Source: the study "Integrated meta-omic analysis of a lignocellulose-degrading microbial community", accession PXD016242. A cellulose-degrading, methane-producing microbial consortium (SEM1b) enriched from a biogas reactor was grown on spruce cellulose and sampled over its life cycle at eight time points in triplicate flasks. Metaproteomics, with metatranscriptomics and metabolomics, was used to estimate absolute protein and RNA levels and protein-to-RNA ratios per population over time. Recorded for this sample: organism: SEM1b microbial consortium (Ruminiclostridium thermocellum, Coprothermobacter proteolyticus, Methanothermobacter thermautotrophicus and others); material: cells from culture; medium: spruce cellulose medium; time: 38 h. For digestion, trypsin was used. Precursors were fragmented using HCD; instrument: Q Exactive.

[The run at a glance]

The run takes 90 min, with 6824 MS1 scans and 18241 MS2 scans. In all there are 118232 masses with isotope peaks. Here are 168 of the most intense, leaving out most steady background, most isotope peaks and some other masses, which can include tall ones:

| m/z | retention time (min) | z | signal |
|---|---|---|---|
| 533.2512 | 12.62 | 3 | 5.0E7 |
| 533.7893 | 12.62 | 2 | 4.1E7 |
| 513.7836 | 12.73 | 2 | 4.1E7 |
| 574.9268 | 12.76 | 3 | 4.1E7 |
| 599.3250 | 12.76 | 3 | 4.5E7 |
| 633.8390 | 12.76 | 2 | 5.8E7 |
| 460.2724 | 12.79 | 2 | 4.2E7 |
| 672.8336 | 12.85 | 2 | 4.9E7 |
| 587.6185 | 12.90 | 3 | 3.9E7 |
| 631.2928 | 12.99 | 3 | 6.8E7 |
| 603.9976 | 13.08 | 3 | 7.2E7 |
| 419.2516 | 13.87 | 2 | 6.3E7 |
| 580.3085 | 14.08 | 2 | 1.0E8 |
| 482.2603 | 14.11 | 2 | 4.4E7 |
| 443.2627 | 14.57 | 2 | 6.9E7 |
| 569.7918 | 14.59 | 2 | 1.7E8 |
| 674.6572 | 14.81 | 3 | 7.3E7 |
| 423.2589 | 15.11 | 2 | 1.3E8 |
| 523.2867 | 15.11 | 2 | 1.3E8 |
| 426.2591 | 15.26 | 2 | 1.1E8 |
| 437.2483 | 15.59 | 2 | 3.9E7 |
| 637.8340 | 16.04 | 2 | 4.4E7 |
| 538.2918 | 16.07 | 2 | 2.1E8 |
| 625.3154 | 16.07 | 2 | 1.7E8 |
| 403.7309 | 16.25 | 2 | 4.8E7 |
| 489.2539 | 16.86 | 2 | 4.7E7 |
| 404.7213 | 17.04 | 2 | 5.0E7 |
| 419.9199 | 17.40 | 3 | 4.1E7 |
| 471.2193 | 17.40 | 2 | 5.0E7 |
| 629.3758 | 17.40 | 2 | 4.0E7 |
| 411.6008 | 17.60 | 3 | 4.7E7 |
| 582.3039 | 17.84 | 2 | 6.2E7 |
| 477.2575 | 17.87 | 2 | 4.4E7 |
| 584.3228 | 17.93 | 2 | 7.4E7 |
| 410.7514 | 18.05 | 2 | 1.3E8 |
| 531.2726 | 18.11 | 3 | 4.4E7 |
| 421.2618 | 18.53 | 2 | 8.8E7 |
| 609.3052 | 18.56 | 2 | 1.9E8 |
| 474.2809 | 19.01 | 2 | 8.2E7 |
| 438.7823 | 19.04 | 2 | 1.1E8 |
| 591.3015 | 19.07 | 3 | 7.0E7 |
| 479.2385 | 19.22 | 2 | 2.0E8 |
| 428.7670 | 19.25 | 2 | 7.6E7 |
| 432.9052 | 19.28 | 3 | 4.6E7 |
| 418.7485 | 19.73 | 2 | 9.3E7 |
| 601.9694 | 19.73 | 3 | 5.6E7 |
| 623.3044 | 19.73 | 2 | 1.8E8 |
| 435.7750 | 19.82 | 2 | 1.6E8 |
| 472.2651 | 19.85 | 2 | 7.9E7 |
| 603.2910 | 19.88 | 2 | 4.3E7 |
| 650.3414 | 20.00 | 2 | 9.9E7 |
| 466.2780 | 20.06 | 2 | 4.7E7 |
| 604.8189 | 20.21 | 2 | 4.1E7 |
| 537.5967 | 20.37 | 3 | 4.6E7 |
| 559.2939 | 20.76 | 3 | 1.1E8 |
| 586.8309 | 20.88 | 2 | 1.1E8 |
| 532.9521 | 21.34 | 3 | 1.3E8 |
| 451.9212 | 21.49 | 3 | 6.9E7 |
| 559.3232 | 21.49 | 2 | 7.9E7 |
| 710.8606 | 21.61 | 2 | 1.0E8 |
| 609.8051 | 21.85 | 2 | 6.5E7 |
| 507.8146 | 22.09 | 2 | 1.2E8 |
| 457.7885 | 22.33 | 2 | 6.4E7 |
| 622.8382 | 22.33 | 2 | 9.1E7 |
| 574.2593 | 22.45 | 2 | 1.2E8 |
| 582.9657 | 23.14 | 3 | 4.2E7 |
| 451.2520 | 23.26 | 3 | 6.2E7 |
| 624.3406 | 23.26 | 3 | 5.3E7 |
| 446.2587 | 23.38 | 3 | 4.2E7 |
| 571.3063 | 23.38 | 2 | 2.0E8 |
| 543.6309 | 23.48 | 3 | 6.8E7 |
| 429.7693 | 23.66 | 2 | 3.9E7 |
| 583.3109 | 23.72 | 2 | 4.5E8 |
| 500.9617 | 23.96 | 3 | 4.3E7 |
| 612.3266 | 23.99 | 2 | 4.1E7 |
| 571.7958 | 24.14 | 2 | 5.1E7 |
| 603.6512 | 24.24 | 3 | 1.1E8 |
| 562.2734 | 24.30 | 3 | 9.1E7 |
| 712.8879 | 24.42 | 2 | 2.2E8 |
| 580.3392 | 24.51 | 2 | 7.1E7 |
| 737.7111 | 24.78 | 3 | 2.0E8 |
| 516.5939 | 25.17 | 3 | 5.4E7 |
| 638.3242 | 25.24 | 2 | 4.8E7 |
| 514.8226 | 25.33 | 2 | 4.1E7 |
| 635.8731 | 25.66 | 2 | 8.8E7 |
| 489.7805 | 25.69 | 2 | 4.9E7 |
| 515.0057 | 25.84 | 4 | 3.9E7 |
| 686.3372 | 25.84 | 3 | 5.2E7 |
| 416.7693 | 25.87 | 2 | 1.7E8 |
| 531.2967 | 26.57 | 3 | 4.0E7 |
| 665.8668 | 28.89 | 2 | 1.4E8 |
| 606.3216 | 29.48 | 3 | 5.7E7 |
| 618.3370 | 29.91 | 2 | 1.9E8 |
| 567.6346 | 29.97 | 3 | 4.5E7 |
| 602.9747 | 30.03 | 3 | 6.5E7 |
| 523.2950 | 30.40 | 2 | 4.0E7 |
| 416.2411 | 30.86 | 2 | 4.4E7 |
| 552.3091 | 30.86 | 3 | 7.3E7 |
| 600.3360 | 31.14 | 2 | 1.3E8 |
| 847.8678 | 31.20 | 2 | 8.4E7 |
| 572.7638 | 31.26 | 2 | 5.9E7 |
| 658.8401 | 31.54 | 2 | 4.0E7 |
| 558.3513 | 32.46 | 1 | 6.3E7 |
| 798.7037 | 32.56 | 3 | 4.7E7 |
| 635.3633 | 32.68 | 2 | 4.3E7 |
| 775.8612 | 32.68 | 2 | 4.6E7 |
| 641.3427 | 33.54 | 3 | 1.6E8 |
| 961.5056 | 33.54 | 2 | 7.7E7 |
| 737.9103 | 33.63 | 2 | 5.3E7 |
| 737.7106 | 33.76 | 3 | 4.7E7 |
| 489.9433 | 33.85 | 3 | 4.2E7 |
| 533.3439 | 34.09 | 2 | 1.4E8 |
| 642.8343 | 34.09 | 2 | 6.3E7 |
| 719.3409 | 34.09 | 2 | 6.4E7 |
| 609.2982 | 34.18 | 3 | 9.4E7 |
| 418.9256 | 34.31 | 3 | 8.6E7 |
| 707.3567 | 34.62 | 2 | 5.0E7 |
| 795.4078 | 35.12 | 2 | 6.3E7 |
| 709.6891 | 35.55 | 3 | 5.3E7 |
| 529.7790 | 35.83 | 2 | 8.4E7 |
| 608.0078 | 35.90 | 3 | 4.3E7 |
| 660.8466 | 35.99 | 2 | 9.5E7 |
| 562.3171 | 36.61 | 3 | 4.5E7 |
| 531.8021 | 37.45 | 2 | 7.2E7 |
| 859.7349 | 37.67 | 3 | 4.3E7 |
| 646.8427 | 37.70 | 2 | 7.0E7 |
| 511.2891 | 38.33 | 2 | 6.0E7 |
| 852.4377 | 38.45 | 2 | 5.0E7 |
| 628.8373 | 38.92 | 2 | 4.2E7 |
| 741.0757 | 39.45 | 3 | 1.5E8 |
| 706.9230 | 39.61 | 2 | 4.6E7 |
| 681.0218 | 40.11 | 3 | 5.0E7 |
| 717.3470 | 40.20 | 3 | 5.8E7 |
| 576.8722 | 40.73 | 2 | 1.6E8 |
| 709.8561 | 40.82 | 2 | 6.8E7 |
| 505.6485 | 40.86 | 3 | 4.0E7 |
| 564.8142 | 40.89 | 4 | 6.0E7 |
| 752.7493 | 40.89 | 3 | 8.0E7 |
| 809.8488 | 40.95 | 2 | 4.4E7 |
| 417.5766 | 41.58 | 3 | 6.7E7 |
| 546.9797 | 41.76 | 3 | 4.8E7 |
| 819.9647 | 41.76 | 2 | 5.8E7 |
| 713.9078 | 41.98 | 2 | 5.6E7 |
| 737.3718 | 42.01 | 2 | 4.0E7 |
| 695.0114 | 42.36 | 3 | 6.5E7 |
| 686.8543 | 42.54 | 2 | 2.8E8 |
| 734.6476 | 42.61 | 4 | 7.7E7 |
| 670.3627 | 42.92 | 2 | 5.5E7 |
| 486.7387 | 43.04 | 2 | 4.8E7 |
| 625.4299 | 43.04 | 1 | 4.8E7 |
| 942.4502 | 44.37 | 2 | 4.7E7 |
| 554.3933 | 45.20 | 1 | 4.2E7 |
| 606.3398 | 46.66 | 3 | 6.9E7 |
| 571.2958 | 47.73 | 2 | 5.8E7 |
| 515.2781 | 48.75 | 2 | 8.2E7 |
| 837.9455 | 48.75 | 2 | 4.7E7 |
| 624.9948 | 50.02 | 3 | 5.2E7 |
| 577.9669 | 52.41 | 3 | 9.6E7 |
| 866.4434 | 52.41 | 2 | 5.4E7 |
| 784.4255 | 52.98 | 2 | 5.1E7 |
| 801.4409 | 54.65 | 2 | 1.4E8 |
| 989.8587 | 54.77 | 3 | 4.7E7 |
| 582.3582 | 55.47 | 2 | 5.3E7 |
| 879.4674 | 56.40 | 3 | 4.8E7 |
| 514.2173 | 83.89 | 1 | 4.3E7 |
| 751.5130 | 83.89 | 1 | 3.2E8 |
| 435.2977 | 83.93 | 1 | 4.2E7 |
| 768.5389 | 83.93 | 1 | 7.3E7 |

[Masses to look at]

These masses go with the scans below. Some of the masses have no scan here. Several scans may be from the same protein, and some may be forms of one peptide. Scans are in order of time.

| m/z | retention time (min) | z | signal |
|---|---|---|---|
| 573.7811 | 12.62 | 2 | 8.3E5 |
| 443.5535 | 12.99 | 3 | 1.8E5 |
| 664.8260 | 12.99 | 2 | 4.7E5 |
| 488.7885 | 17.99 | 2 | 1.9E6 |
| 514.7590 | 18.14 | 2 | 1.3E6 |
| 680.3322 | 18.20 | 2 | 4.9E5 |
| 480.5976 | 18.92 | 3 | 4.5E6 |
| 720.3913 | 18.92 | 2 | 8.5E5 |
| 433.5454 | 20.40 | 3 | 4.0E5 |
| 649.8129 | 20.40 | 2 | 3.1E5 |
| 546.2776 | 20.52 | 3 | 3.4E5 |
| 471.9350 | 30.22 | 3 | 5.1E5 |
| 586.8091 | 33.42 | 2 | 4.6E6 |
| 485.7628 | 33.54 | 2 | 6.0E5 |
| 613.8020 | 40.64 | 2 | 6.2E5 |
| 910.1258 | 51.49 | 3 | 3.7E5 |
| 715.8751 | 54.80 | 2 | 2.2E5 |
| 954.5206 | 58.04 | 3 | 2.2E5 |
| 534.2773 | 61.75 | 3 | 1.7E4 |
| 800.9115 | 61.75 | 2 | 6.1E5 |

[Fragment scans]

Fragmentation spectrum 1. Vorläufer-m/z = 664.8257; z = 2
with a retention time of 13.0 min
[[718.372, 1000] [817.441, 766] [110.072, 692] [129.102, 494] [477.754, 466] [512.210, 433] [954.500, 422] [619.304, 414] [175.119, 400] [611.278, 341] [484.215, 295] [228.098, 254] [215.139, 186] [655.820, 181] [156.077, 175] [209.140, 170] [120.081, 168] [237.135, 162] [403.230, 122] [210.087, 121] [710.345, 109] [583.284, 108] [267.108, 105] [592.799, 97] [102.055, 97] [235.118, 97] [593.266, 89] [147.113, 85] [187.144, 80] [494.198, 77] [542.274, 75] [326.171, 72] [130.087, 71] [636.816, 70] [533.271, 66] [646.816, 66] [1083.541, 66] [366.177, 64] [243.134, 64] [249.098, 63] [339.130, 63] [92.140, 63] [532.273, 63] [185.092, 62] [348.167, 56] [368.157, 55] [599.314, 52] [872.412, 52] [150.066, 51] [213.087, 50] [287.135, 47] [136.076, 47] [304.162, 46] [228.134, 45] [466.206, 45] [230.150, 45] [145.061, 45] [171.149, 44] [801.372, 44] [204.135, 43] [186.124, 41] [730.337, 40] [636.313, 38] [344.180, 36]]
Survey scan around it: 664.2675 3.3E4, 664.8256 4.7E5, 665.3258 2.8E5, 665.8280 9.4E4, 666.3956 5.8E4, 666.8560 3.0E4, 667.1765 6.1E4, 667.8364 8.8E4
Fragment annotation:
175.119	y1 +R
304.162	y2 +E
403.230	y3 +V
532.273	y4 +E
619.304	y5 +S
718.372	y6 +V
817.441	y7 +V
954.500	y8 +H
477.754	y8^2
1083.541	y9 +E
542.274	y9^2
592.799	y10^2 +T
636.313	y11^2 +S
145.061	b2 +GS
512.210	b5 +TEH
611.278	b6 +V
710.345	b7 +V
287.135	y2-NH3
533.271	y9-H2O^2
228.098	b3-H2O
494.198	b5-H2O
593.266	b6-H2O
484.215	a5
583.284	a6
655.820	prec-H2O^2
209.140	internal HV-CO
237.135	internal HV
249.098	internal EH-H2O
267.108	internal EH
348.167	internal EHV-H2O
366.177	internal EHV
368.157	internal TEH
102.055	E immonium
110.072	H immonium
Assignment: GSTEHVVSEVER
Chance of being right: 0.99
From: Thermosome subunit beta (thsB, O26885, Methanothermobacter thermautotrophicus)

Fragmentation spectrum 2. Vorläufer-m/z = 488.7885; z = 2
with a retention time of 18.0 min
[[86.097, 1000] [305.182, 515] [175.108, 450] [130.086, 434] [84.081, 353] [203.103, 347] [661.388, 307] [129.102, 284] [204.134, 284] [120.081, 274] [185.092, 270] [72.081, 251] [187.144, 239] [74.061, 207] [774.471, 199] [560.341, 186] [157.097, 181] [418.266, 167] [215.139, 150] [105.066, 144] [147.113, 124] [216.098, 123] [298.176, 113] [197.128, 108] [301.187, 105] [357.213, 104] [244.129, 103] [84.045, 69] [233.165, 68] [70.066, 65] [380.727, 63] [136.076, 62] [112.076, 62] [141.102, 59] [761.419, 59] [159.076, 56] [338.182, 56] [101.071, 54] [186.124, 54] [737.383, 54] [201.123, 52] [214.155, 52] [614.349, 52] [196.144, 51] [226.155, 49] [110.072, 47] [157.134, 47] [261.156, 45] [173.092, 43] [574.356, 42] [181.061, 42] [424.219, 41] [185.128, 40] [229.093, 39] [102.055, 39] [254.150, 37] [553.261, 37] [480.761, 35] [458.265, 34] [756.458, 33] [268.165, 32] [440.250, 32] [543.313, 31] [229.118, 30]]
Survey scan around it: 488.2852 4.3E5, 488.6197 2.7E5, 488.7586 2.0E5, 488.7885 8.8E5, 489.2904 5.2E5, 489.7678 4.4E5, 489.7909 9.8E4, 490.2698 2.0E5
Fragment annotation:
147.113	y1 +K
560.341	y5
661.388	y6 +T
774.471	y7 +L
203.103	b2 +TT
129.102	y1-H2O
130.086	y1-NH3
543.313	y5-NH3
756.458	y7-H2O
185.092	b2-H2O
298.176	b3-H2O
74.061	a1
175.108	a2
173.092	internal TA
187.144	internal TL-CO
197.128	internal TL-H2O
215.139	internal TL
84.045	Q-NH3 immonium
84.081	K-NH3 immonium
86.097	L/I immonium
101.071	Q immonium
Assignment: TTLTATQLK
Chance of being right: 0.99
From: P-type Zn(2+) transporter (COPRO5265_0168, B5Y6Z1, Coprothermobacter proteolyticus)

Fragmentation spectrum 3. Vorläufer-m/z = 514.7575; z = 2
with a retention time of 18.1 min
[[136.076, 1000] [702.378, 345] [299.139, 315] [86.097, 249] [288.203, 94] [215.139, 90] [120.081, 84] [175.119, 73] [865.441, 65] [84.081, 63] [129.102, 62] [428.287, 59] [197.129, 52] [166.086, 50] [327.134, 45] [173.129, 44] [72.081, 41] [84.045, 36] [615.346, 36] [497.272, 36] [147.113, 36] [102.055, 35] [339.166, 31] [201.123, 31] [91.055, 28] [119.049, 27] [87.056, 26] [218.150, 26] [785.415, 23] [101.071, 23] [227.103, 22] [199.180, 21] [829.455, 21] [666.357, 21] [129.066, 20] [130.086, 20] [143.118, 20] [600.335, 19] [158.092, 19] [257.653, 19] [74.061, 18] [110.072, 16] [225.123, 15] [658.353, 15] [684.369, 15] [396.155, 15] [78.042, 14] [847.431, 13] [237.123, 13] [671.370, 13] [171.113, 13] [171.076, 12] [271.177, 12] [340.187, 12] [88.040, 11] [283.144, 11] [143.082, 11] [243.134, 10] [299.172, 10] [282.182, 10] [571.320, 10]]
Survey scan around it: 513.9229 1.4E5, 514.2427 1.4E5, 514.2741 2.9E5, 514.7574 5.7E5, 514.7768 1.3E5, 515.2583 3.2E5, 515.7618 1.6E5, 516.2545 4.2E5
Fragment annotation:
175.119	y1 +R
288.203	y2 +L
257.653	y4^2 +PE
615.346	y5 +T
702.378	y6 +S
865.441	y7 +Y
327.134	b2 +YY
158.092	y1-NH3
271.177	y2-NH3
497.272	y4-NH3
299.172	y5-H2O^2
684.369	y6-H2O
847.431	y7-H2O
396.155	b3-H2O
299.139	a2
215.139	internal EL-CO
225.123	internal EL-H2O
227.103	internal PE
243.134	internal EL
340.187	internal PEL
74.061	T immonium
84.045	E-H2O immonium
86.097	L/I immonium
102.055	E immonium
136.076	Y immonium
Assignment: YYSTPELR
Chance of being right: 0.99
From: Phosphomannomutase/phosphoglucomutase (algC, F4LW67, Tepidanaerobacter acetatoxydans)

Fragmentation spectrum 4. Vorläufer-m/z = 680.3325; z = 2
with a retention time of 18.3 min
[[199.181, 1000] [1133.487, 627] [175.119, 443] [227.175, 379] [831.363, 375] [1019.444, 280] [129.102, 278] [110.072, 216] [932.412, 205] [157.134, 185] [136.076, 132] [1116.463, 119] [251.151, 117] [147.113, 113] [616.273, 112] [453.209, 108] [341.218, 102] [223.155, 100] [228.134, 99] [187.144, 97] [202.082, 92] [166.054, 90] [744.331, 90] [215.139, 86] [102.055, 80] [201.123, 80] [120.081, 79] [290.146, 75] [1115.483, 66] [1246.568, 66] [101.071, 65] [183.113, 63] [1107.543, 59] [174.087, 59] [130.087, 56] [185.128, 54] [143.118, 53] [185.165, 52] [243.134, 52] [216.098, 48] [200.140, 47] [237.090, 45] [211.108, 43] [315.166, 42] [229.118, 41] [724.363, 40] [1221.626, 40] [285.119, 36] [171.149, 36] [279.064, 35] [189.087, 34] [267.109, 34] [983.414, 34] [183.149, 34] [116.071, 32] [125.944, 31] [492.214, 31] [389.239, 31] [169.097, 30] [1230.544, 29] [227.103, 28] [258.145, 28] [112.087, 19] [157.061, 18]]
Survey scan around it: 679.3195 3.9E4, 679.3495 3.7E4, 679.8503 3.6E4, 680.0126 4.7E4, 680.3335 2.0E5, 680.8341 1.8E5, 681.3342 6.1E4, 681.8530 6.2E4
Fragment annotation:
175.119	y1 +R
290.146	y2 +D
453.209	y3 +Y
616.273	y4 +Y
744.331	y5 +Q
831.363	y6 +S
932.412	y7 +T
1019.444	y8 +S
1133.487	y9 +N
1246.568	y10 +L
227.175	b2 +LL
341.218	b3 +N
1115.483	y9-H2O
1116.463	y9-NH3
199.181	a2
174.087	internal NS-CO
189.087	internal ST
200.140	internal LN-CO
202.082	internal NS
216.098	internal SQ
228.134	internal LN
315.166	internal LNS
101.071	Q immonium
112.087	R-NH3 immonium
136.076	Y immonium
Assignment: LLNSTSQYYDR
Chance of being right: 0.99
From: serine-type D-Ala-D-Ala carboxypeptidase (dacF1, L7VQ87, Thermoclostridium stercorarium)

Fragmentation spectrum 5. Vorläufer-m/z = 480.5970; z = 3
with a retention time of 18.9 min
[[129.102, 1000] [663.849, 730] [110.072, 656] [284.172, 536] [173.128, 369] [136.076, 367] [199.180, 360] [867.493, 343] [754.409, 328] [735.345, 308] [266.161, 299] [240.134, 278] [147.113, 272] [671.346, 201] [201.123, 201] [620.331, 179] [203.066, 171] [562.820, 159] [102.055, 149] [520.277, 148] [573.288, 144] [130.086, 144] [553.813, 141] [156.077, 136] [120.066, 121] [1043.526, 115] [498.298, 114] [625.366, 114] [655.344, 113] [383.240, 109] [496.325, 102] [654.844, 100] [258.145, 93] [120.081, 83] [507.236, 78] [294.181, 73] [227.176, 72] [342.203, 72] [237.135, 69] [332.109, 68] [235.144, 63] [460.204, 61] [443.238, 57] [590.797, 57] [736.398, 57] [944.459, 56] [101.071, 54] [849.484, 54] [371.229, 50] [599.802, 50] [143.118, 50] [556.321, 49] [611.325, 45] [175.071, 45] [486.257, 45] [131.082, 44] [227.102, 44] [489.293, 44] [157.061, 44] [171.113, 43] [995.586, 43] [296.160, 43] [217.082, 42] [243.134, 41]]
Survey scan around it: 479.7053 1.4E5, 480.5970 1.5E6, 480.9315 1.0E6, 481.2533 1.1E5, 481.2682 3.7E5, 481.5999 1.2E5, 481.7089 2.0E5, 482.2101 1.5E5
Fragment annotation:
147.113	y1 +K
625.366	y5
867.493	y7 +EL
562.820	y9^2 +KE
620.331	y10^2 +D
663.849	y11^2 +S
201.123	b2 +LS
573.288	b5 +DKE
1043.526	b9
590.797	b10^2 +H
129.102	y1-H2O
130.086	y1-NH3
849.484	y7-H2O
553.813	y9-H2O^2
611.325	y10-H2O^2
654.844	y11-H2O^2
173.128	a2
342.203	internal LLD
460.204	internal SDKE
102.055	E immonium
110.072	H immonium
655.344	y11-H2O^2 isotope
Assignment: LSDKEELLDHIK
Chance of being right: 0.75
Could also be: LSDKELELDHIK (0.20)
The order of two neighbouring residues is in doubt.
From: Murein DD-endopeptidase MepM and murein hydrolase activator NlpD, contain LysM domain (SAMN05660923_02059, A0A1H3AK25, Tepidimicrobium xylanilyticum), if the peptide is right

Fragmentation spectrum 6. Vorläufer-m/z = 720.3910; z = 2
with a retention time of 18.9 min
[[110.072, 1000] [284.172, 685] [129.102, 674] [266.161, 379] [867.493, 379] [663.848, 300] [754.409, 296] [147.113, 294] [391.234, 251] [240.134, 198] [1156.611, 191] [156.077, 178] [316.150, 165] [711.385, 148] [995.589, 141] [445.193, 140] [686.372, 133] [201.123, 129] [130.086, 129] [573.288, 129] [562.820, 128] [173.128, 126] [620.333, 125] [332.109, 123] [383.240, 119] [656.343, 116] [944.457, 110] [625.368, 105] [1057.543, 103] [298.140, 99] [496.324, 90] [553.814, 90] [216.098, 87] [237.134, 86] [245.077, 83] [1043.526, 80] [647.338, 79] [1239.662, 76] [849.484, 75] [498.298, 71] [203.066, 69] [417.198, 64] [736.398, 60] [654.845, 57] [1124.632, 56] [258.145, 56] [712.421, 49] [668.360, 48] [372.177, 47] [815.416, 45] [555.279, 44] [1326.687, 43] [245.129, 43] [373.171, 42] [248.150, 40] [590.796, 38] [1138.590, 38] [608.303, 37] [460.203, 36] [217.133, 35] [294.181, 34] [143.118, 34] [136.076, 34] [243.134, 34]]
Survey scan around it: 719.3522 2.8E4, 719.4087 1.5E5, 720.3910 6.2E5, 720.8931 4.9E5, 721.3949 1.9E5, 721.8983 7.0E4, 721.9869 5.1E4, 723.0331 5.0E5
Fragment annotation:
147.113	y1 +K
625.368	y5
754.409	y6 +E
867.493	y7 +L
1124.632	y9 +KE
562.820	y9^2
1239.662	y10 +D
620.333	y10^2
1326.687	y11 +S
663.848	y11^2
201.123	b2 +LS
316.150	b3 +D
573.288	b5 +KE
686.372	b6 +L
815.416	b7 +E
1043.526	b9 +LD
590.796	b10^2 +H
647.338	b11^2 +I
129.102	y1-H2O
130.086	y1-NH3
736.398	y6-H2O
849.484	y7-H2O
553.814	y9-H2O^2
654.845	y11-H2O^2
298.140	b3-H2O
555.279	b5-H2O
668.360	b6-H2O
173.128	a2
711.385	prec-H2O^2
203.066	internal SD
240.134	internal KE-H2O
243.134	internal EL
258.145	internal KE
372.177	internal ELE
373.171	internal DKE
460.203	internal SDKE
110.072	H immonium
Assignment: LSDKELELDHIK
Chance of being right: 0.60
Could also be: LSDKEELLDHIK (0.10); LSDEKELLDHIK (0.05)
The order of two neighbouring residues is in doubt.

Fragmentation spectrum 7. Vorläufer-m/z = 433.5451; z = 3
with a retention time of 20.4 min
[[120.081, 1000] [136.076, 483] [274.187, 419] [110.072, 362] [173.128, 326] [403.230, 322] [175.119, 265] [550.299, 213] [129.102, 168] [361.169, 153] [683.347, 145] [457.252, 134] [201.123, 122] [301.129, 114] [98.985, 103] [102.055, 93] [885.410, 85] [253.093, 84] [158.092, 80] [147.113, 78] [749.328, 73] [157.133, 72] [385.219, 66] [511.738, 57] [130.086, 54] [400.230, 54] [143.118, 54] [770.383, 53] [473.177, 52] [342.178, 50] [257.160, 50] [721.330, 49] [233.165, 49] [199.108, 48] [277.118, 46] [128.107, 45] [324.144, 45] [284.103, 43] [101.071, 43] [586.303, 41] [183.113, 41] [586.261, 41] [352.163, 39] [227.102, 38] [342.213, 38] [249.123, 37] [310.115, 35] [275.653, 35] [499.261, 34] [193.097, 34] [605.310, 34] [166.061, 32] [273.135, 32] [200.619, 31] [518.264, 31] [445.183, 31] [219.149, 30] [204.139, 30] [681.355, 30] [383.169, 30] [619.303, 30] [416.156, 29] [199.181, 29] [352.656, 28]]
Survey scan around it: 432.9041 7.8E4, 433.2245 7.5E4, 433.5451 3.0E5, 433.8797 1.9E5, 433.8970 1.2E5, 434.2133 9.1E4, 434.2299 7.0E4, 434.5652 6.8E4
Fragment annotation:
175.119	y1 +R
274.187	y2 +V
403.230	y3 +E
550.299	y4 +F
275.653	y4^2
770.383	y6 +GY
885.410	y7 +D
511.738	y8^2 +H
586.261	b5
749.328	b6 +Y
158.092	y1-NH3
257.160	y2-NH3
385.219	y3-H2O
721.330	a6
249.123	internal FE-CO
253.093	internal HD
273.135	internal YH-CO
277.118	internal FE
301.129	internal YH
310.115	internal HDG
416.156	internal YHD
473.177	internal YHDG
102.055	E immonium
110.072	H immonium
120.081	F immonium
136.076	Y immonium
Assignment: LYHDGYFEVR
Chance of being right: 0.99
From: tryptophan synthase (trpB2, L7VLG7, Thermoclostridium stercorarium)
Likely co-fragmented peptide: IGVTM[Oxidation]VPEGPAGR, charge 3, m/z 433.90; its peaks: y4 400.230, y5 457.252, b5 518.264, y7 683.347

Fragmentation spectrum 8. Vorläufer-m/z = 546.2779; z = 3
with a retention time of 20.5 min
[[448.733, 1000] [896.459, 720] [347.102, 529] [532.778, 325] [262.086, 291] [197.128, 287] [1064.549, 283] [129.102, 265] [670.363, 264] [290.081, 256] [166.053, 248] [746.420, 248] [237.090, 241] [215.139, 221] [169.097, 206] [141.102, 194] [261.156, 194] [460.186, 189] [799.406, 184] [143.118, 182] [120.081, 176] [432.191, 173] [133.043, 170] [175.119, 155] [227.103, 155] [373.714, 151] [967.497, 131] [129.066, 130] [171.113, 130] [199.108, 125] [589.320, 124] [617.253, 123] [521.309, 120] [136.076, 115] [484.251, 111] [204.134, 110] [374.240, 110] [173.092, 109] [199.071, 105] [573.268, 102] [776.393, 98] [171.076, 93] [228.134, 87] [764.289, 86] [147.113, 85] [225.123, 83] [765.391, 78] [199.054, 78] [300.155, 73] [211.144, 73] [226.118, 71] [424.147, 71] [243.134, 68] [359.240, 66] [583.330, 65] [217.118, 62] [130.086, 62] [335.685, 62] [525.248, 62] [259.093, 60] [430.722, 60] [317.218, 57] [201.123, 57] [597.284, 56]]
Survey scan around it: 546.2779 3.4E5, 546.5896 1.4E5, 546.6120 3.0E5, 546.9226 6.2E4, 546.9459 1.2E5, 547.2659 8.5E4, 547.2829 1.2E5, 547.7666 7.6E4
Fragment annotation:
175.119	y1 +R
359.240	y3 +AL
583.330	y5 +SH
670.363	y6 +S
335.685	y6^2
799.406	y7 +E
896.459	y8 +P
448.733	y8^2
967.497	y9 +A
484.251	y9^2
1064.549	y10 +P
532.778	y10^2
589.320	y11^2 +L
290.081	b2 +C[Carbamidomethyl]E
347.102	b3 +G
460.186	b4 +I
573.268	b5 +L
133.043	a1
262.086	a2
432.191	a4
141.102	internal PA-CO
143.118	internal GI-CO
169.097	internal PA
171.113	internal GI
199.108	internal PE-CO
211.144	internal LP
227.103	internal PE
300.155	internal EGI
Assignment: C[Carbamidomethyl]EGILPAPESSHALR
Chance of being right: 0.99
From: tryptophan synthase (trpB2, L7VLG7, Thermoclostridium stercorarium)

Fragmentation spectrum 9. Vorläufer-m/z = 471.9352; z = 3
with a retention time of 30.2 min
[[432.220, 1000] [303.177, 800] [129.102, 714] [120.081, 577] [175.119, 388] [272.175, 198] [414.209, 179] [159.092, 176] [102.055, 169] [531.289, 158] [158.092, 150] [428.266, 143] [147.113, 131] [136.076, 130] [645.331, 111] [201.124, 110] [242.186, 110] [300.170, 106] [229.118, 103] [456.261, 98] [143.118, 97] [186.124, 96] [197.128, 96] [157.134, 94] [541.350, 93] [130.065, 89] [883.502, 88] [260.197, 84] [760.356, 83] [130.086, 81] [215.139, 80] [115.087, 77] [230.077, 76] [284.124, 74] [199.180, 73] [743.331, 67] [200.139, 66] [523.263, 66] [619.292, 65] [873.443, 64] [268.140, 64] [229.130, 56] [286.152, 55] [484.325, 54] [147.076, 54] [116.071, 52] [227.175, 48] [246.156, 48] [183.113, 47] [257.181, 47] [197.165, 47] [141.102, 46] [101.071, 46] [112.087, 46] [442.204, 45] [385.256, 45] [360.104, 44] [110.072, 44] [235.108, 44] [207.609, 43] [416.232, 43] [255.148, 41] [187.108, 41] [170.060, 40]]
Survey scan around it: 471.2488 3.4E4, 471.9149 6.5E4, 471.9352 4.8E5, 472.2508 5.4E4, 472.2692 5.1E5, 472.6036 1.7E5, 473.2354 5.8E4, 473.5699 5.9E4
Fragment annotation:
175.119	y1 +R
246.156	y2 +A
303.177	y3 +G
432.220	y4 +E
531.289	y5 +V
645.331	y6 +N
760.356	y7 +D
873.443	y8 +L
242.186	b2 +IK
428.266	b3 +W
541.350	b4 +I
883.502	b7 +LDN
158.092	y1-NH3
229.130	y2-NH3
286.152	y3-NH3
414.209	y4-H2O
207.609	y4-H2O^2
743.331	y7-NH3
199.180	internal IL-CO
201.124	internal LD-CO
227.175	internal IL
229.118	internal LD
230.077	internal DN
272.175	internal WI-CO
300.170	internal WI
102.055	E immonium
112.087	R-NH3 immonium
159.092	W immonium
Assignment: IKWILDNVEGAR
Chance of being right: 0.98
From: Glycerol kinase (glpK, A0A1H3BC00, Tepidimicrobium xylanilyticum)

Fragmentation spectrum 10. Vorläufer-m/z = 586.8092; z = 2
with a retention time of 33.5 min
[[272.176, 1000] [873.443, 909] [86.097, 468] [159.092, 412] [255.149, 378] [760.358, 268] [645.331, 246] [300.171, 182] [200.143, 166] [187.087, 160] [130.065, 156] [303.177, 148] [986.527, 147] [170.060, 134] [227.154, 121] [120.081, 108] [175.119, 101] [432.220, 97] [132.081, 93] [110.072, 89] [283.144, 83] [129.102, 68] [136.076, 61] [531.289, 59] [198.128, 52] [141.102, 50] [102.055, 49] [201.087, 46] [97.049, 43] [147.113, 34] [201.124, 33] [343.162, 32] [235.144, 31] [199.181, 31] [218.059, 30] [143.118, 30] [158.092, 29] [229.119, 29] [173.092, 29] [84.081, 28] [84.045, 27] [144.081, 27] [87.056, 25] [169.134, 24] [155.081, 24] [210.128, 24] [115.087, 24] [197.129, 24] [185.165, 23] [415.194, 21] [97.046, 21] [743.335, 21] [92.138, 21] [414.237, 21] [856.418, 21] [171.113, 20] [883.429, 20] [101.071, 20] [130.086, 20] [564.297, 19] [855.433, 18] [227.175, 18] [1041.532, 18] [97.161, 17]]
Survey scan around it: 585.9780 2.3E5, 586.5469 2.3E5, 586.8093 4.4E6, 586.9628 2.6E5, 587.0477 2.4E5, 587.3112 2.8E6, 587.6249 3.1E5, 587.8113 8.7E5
Relative to scan 9, this peptide measures about 241.18 Da lighter. Recurring here: that scan's y1, y3, y4, y5, y6, y7 and y8. Shifted by that mass: that scan's b4 to 300.171 (b2 here).
Fragment annotation:
175.119	y1 +R
303.177	y3 +GA
432.220	y4 +E
531.289	y5 +V
645.331	y6 +N
760.358	y7 +D
873.443	y8 +L
986.527	y9 +I
300.171	b2 +WI
158.092	y1-NH3
415.194	y4-NH3
743.335	y7-NH3
855.433	y8-H2O
856.418	y8-NH3
272.176	a2
199.181	internal IL-CO
201.124	internal LD-CO
227.175	internal IL
229.119	internal LD
343.162	internal LDN
84.045	E-H2O immonium
86.097	L/I immonium
87.056	N immonium
102.055	E immonium
159.092	W immonium
Assignment: WILDNVEGAR
Chance of being right: 0.99
From: Glycerol kinase (glpK, A0A1H3BC00, Tepidimicrobium xylanilyticum)

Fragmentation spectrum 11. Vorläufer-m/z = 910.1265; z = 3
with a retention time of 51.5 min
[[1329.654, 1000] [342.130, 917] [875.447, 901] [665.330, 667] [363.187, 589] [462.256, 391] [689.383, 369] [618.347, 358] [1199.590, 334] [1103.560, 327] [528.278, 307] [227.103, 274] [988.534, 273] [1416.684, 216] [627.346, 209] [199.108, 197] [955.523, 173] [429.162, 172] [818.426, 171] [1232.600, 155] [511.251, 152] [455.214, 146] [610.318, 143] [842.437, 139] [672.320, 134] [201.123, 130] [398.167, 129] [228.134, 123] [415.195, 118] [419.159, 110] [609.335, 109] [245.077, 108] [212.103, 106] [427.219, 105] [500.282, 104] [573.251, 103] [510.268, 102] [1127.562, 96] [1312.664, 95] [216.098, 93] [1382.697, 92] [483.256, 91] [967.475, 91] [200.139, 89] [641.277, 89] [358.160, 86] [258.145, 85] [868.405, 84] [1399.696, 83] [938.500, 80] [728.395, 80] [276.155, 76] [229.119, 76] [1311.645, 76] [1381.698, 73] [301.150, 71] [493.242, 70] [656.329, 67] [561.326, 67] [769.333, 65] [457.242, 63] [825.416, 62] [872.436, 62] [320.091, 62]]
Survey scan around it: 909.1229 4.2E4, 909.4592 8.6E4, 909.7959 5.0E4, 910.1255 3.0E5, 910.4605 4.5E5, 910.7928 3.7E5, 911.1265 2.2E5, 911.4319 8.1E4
Fragment annotation:
276.155	y2 +EK
363.187	y3 +S
462.256	y4 +V
561.326	y5 +V
618.347	y6 +G
689.383	y7 +A
818.426	y8 +E
875.447	y9 +G
988.534	y10 +L
1103.560	y11 +D
1232.600	y12 +E
1329.654	y13 +P
665.330	y13^2
1416.684	y14 +S
301.150	b4
415.195	b5 +N
528.278	b6 +I
627.346	b7 +V
728.395	b8 +T
842.437	b9 +N
955.523	b10 +I
1199.590	b12 +ED
1312.664	b13 +L
1399.696	b14 +S
258.145	y2-H2O
1311.645	y13-H2O
656.329	y13-H2O^2
212.103	b3-H2O
398.167	b5-NH3
510.268	b6-H2O
511.251	b6-NH3
609.335	b7-H2O
610.318	b7-NH3
825.416	b9-NH3
938.500	b10-NH3
1381.698	b14-H2O
500.282	a6
199.108	internal PE-CO
200.139	internal NI-CO
201.123	internal VT
216.098	internal TN
227.103	internal PE
228.134	internal NI
229.119	internal DL
245.077	internal ED
342.130	internal PED
358.160	internal IED
427.219	internal LSPE
429.162	internal SPED
455.214	internal PEDL
641.277	internal PEDLGE
1382.697	b14-H2O isotope
Assignment: ATGANIVTNIEDLSPEDLGEAGVVSEK
Chance of being right: 0.99
From: Thermosome subunit beta (thsB, O26885, Methanothermobacter thermautotrophicus)

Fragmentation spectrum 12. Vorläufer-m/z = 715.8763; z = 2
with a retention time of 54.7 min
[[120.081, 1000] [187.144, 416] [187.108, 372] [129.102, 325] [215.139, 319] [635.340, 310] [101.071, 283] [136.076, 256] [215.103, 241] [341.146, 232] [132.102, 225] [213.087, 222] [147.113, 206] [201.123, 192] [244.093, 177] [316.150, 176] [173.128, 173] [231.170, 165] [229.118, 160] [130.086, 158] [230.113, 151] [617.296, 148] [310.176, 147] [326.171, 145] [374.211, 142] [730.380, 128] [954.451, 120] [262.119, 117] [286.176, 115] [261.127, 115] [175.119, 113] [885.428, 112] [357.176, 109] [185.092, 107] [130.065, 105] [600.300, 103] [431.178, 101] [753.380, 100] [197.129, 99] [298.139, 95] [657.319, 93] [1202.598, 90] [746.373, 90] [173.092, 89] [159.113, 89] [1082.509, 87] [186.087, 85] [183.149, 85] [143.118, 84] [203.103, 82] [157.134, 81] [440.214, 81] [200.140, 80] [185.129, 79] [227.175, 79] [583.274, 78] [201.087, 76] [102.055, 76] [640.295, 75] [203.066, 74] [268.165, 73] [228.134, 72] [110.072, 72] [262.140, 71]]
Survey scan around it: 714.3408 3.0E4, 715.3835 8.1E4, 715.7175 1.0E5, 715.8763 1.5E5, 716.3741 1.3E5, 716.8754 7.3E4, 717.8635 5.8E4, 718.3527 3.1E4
Fragment annotation:
132.102	y1 +L
231.170	y2 +V
215.139	b2 +TL
286.176	b3 +A
600.300	b6 +ENA
657.319	b7 +G
885.428	b9 +LD
197.129	b2-H2O
268.165	b3-H2O
583.274	b6-NH3
640.295	b7-NH3
753.380	b8-NH3
954.451	b10-H2O
187.144	a2
298.139	internal LDS-H2O
316.150	internal LDS
357.176	internal AGLD
431.178	internal DSID
102.055	E immonium
Assignment: TLAENAGLDSIDVL
Chance of being right: 0.99
From: Thermosome subunit beta (thsB, O26885, Methanothermobacter thermautotrophicus) (or a close relative)

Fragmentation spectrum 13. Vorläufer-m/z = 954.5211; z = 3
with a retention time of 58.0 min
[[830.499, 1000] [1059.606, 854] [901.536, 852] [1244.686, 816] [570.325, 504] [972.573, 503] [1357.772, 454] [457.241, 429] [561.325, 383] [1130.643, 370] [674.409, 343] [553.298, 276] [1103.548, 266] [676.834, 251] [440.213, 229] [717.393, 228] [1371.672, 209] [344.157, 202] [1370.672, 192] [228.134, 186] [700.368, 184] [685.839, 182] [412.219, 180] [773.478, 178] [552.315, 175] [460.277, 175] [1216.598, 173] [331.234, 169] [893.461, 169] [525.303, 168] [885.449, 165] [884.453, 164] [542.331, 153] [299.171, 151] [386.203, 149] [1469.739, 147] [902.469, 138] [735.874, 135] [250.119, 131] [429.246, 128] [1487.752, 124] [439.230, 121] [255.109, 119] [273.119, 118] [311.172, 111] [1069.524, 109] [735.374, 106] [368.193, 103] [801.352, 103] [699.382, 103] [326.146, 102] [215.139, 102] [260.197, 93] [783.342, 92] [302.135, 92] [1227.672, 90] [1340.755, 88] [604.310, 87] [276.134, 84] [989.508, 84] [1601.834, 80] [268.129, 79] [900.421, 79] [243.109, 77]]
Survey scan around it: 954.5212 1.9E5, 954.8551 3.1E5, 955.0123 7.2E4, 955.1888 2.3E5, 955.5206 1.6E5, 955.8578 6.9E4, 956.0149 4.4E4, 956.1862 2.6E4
Fragment annotation: none made
Assignment: no confident match

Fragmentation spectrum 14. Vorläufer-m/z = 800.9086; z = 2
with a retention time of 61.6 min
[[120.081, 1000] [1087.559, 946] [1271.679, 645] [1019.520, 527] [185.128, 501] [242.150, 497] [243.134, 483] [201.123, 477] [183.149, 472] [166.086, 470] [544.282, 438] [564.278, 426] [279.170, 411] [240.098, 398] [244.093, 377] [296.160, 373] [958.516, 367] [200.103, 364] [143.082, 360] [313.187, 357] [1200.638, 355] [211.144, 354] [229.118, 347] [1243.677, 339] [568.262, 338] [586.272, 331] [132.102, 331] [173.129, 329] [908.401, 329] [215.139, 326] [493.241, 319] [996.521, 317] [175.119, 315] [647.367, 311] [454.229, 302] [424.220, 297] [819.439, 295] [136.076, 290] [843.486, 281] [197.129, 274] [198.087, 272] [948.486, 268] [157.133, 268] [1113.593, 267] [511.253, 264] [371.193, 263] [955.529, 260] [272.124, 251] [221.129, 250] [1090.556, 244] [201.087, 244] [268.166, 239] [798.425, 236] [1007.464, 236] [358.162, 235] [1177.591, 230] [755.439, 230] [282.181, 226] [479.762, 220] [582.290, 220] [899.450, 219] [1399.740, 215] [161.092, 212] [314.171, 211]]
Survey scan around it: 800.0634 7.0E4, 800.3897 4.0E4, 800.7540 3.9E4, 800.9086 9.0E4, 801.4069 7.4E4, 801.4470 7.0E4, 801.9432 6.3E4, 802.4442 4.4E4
Fragment annotation:
175.119	y1 +R
819.439	y7
948.486	y8 +E
1019.520	y9 +A
1090.556	y10 +A
1177.591	y11 +S
296.160	b3 +[Gln->pyro-Glu]-QAI
424.220	b4 +Q
511.253	b5 +S
582.290	b6 +A
755.439	y7-CH4SO
955.529	y9-CH4SO
1113.593	y11-CH4SO
493.241	b5-H2O
564.278	b6-H2O
268.166	a3
Assignment: [Gln->pyro-Glu]-QAIQSAAEAAEM[Oxidation]ILR
Chance of being right: 0.99
From: Thermosome subunit beta (thsB, O26885, Methanothermobacter thermautotrophicus) (or a close relative)

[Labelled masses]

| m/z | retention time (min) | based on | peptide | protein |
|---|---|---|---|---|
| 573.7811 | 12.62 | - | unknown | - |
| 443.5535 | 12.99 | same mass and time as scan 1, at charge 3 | GSTEHVVSEVER | thsB |
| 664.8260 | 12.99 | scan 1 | GSTEHVVSEVER | thsB |
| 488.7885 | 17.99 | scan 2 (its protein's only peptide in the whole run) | TTLTATQLK | P-type Zn(2+) transporter (B5Y6Z1) (rests on one peptide) |
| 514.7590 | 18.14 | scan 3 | YYSTPELR | algC |
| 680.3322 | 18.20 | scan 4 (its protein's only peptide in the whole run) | LLNSTSQYYDR | dacF1 (rests on one peptide) |
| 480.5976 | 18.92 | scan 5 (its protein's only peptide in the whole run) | LSDKEELLDHIK (uncertain) | Murein DD-endopeptidase MepM and murein hydrolase activator NlpD, contain LysM domain (A0A1H3AK25), if the peptide is right (rests on one peptide) |
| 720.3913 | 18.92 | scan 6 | LSDKELELDHIK (uncertain) | - |
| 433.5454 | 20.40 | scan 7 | LYHDGYFEVR | trpB2 |
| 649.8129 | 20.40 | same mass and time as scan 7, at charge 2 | LYHDGYFEVR | trpB2 |
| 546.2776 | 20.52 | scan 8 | C[Carbamidomethyl]EGILPAPESSHALR | trpB2 |
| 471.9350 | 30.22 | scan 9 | IKWILDNVEGAR | glpK |
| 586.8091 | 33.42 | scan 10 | WILDNVEGAR | glpK |
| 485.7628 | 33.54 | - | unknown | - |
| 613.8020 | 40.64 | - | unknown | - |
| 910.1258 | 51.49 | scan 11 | ATGANIVTNIEDLSPEDLGEAGVVSEK | thsB |
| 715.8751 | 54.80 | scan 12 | TLAENAGLDSIDVL | thsB (or a close relative) |
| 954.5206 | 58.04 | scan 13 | unknown | - |
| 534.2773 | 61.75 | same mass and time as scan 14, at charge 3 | [Gln->pyro-Glu]-QAIQSAAEAAEM[Oxidation]ILR | thsB (or a close relative) |
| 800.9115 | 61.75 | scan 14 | [Gln->pyro-Glu]-QAIQSAAEAAEM[Oxidation]ILR | thsB (or a close relative) |

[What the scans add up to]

- Scans 1, 11, 12 and 14: 4 peptides of Thermosome subunit beta (thsB, O26885, Methanothermobacter thermautotrophicus). These scans cover residues 320-346, 371-382, 443-456 and 495-509 of its 538 residues. 2 of the peptides could also come from a close relative.
- Scans 7 and 8: 2 peptides of tryptophan synthase (trpB2, L7VLG7, Thermoclostridium stercorarium). These scans cover residues 353-362 and 379-393 of its 456 residues.
- Scans 9 and 10: 2 peptides of Glycerol kinase (glpK, A0A1H3BC00, Tepidimicrobium xylanilyticum). These scans cover residues 141-152 of its 499 residues.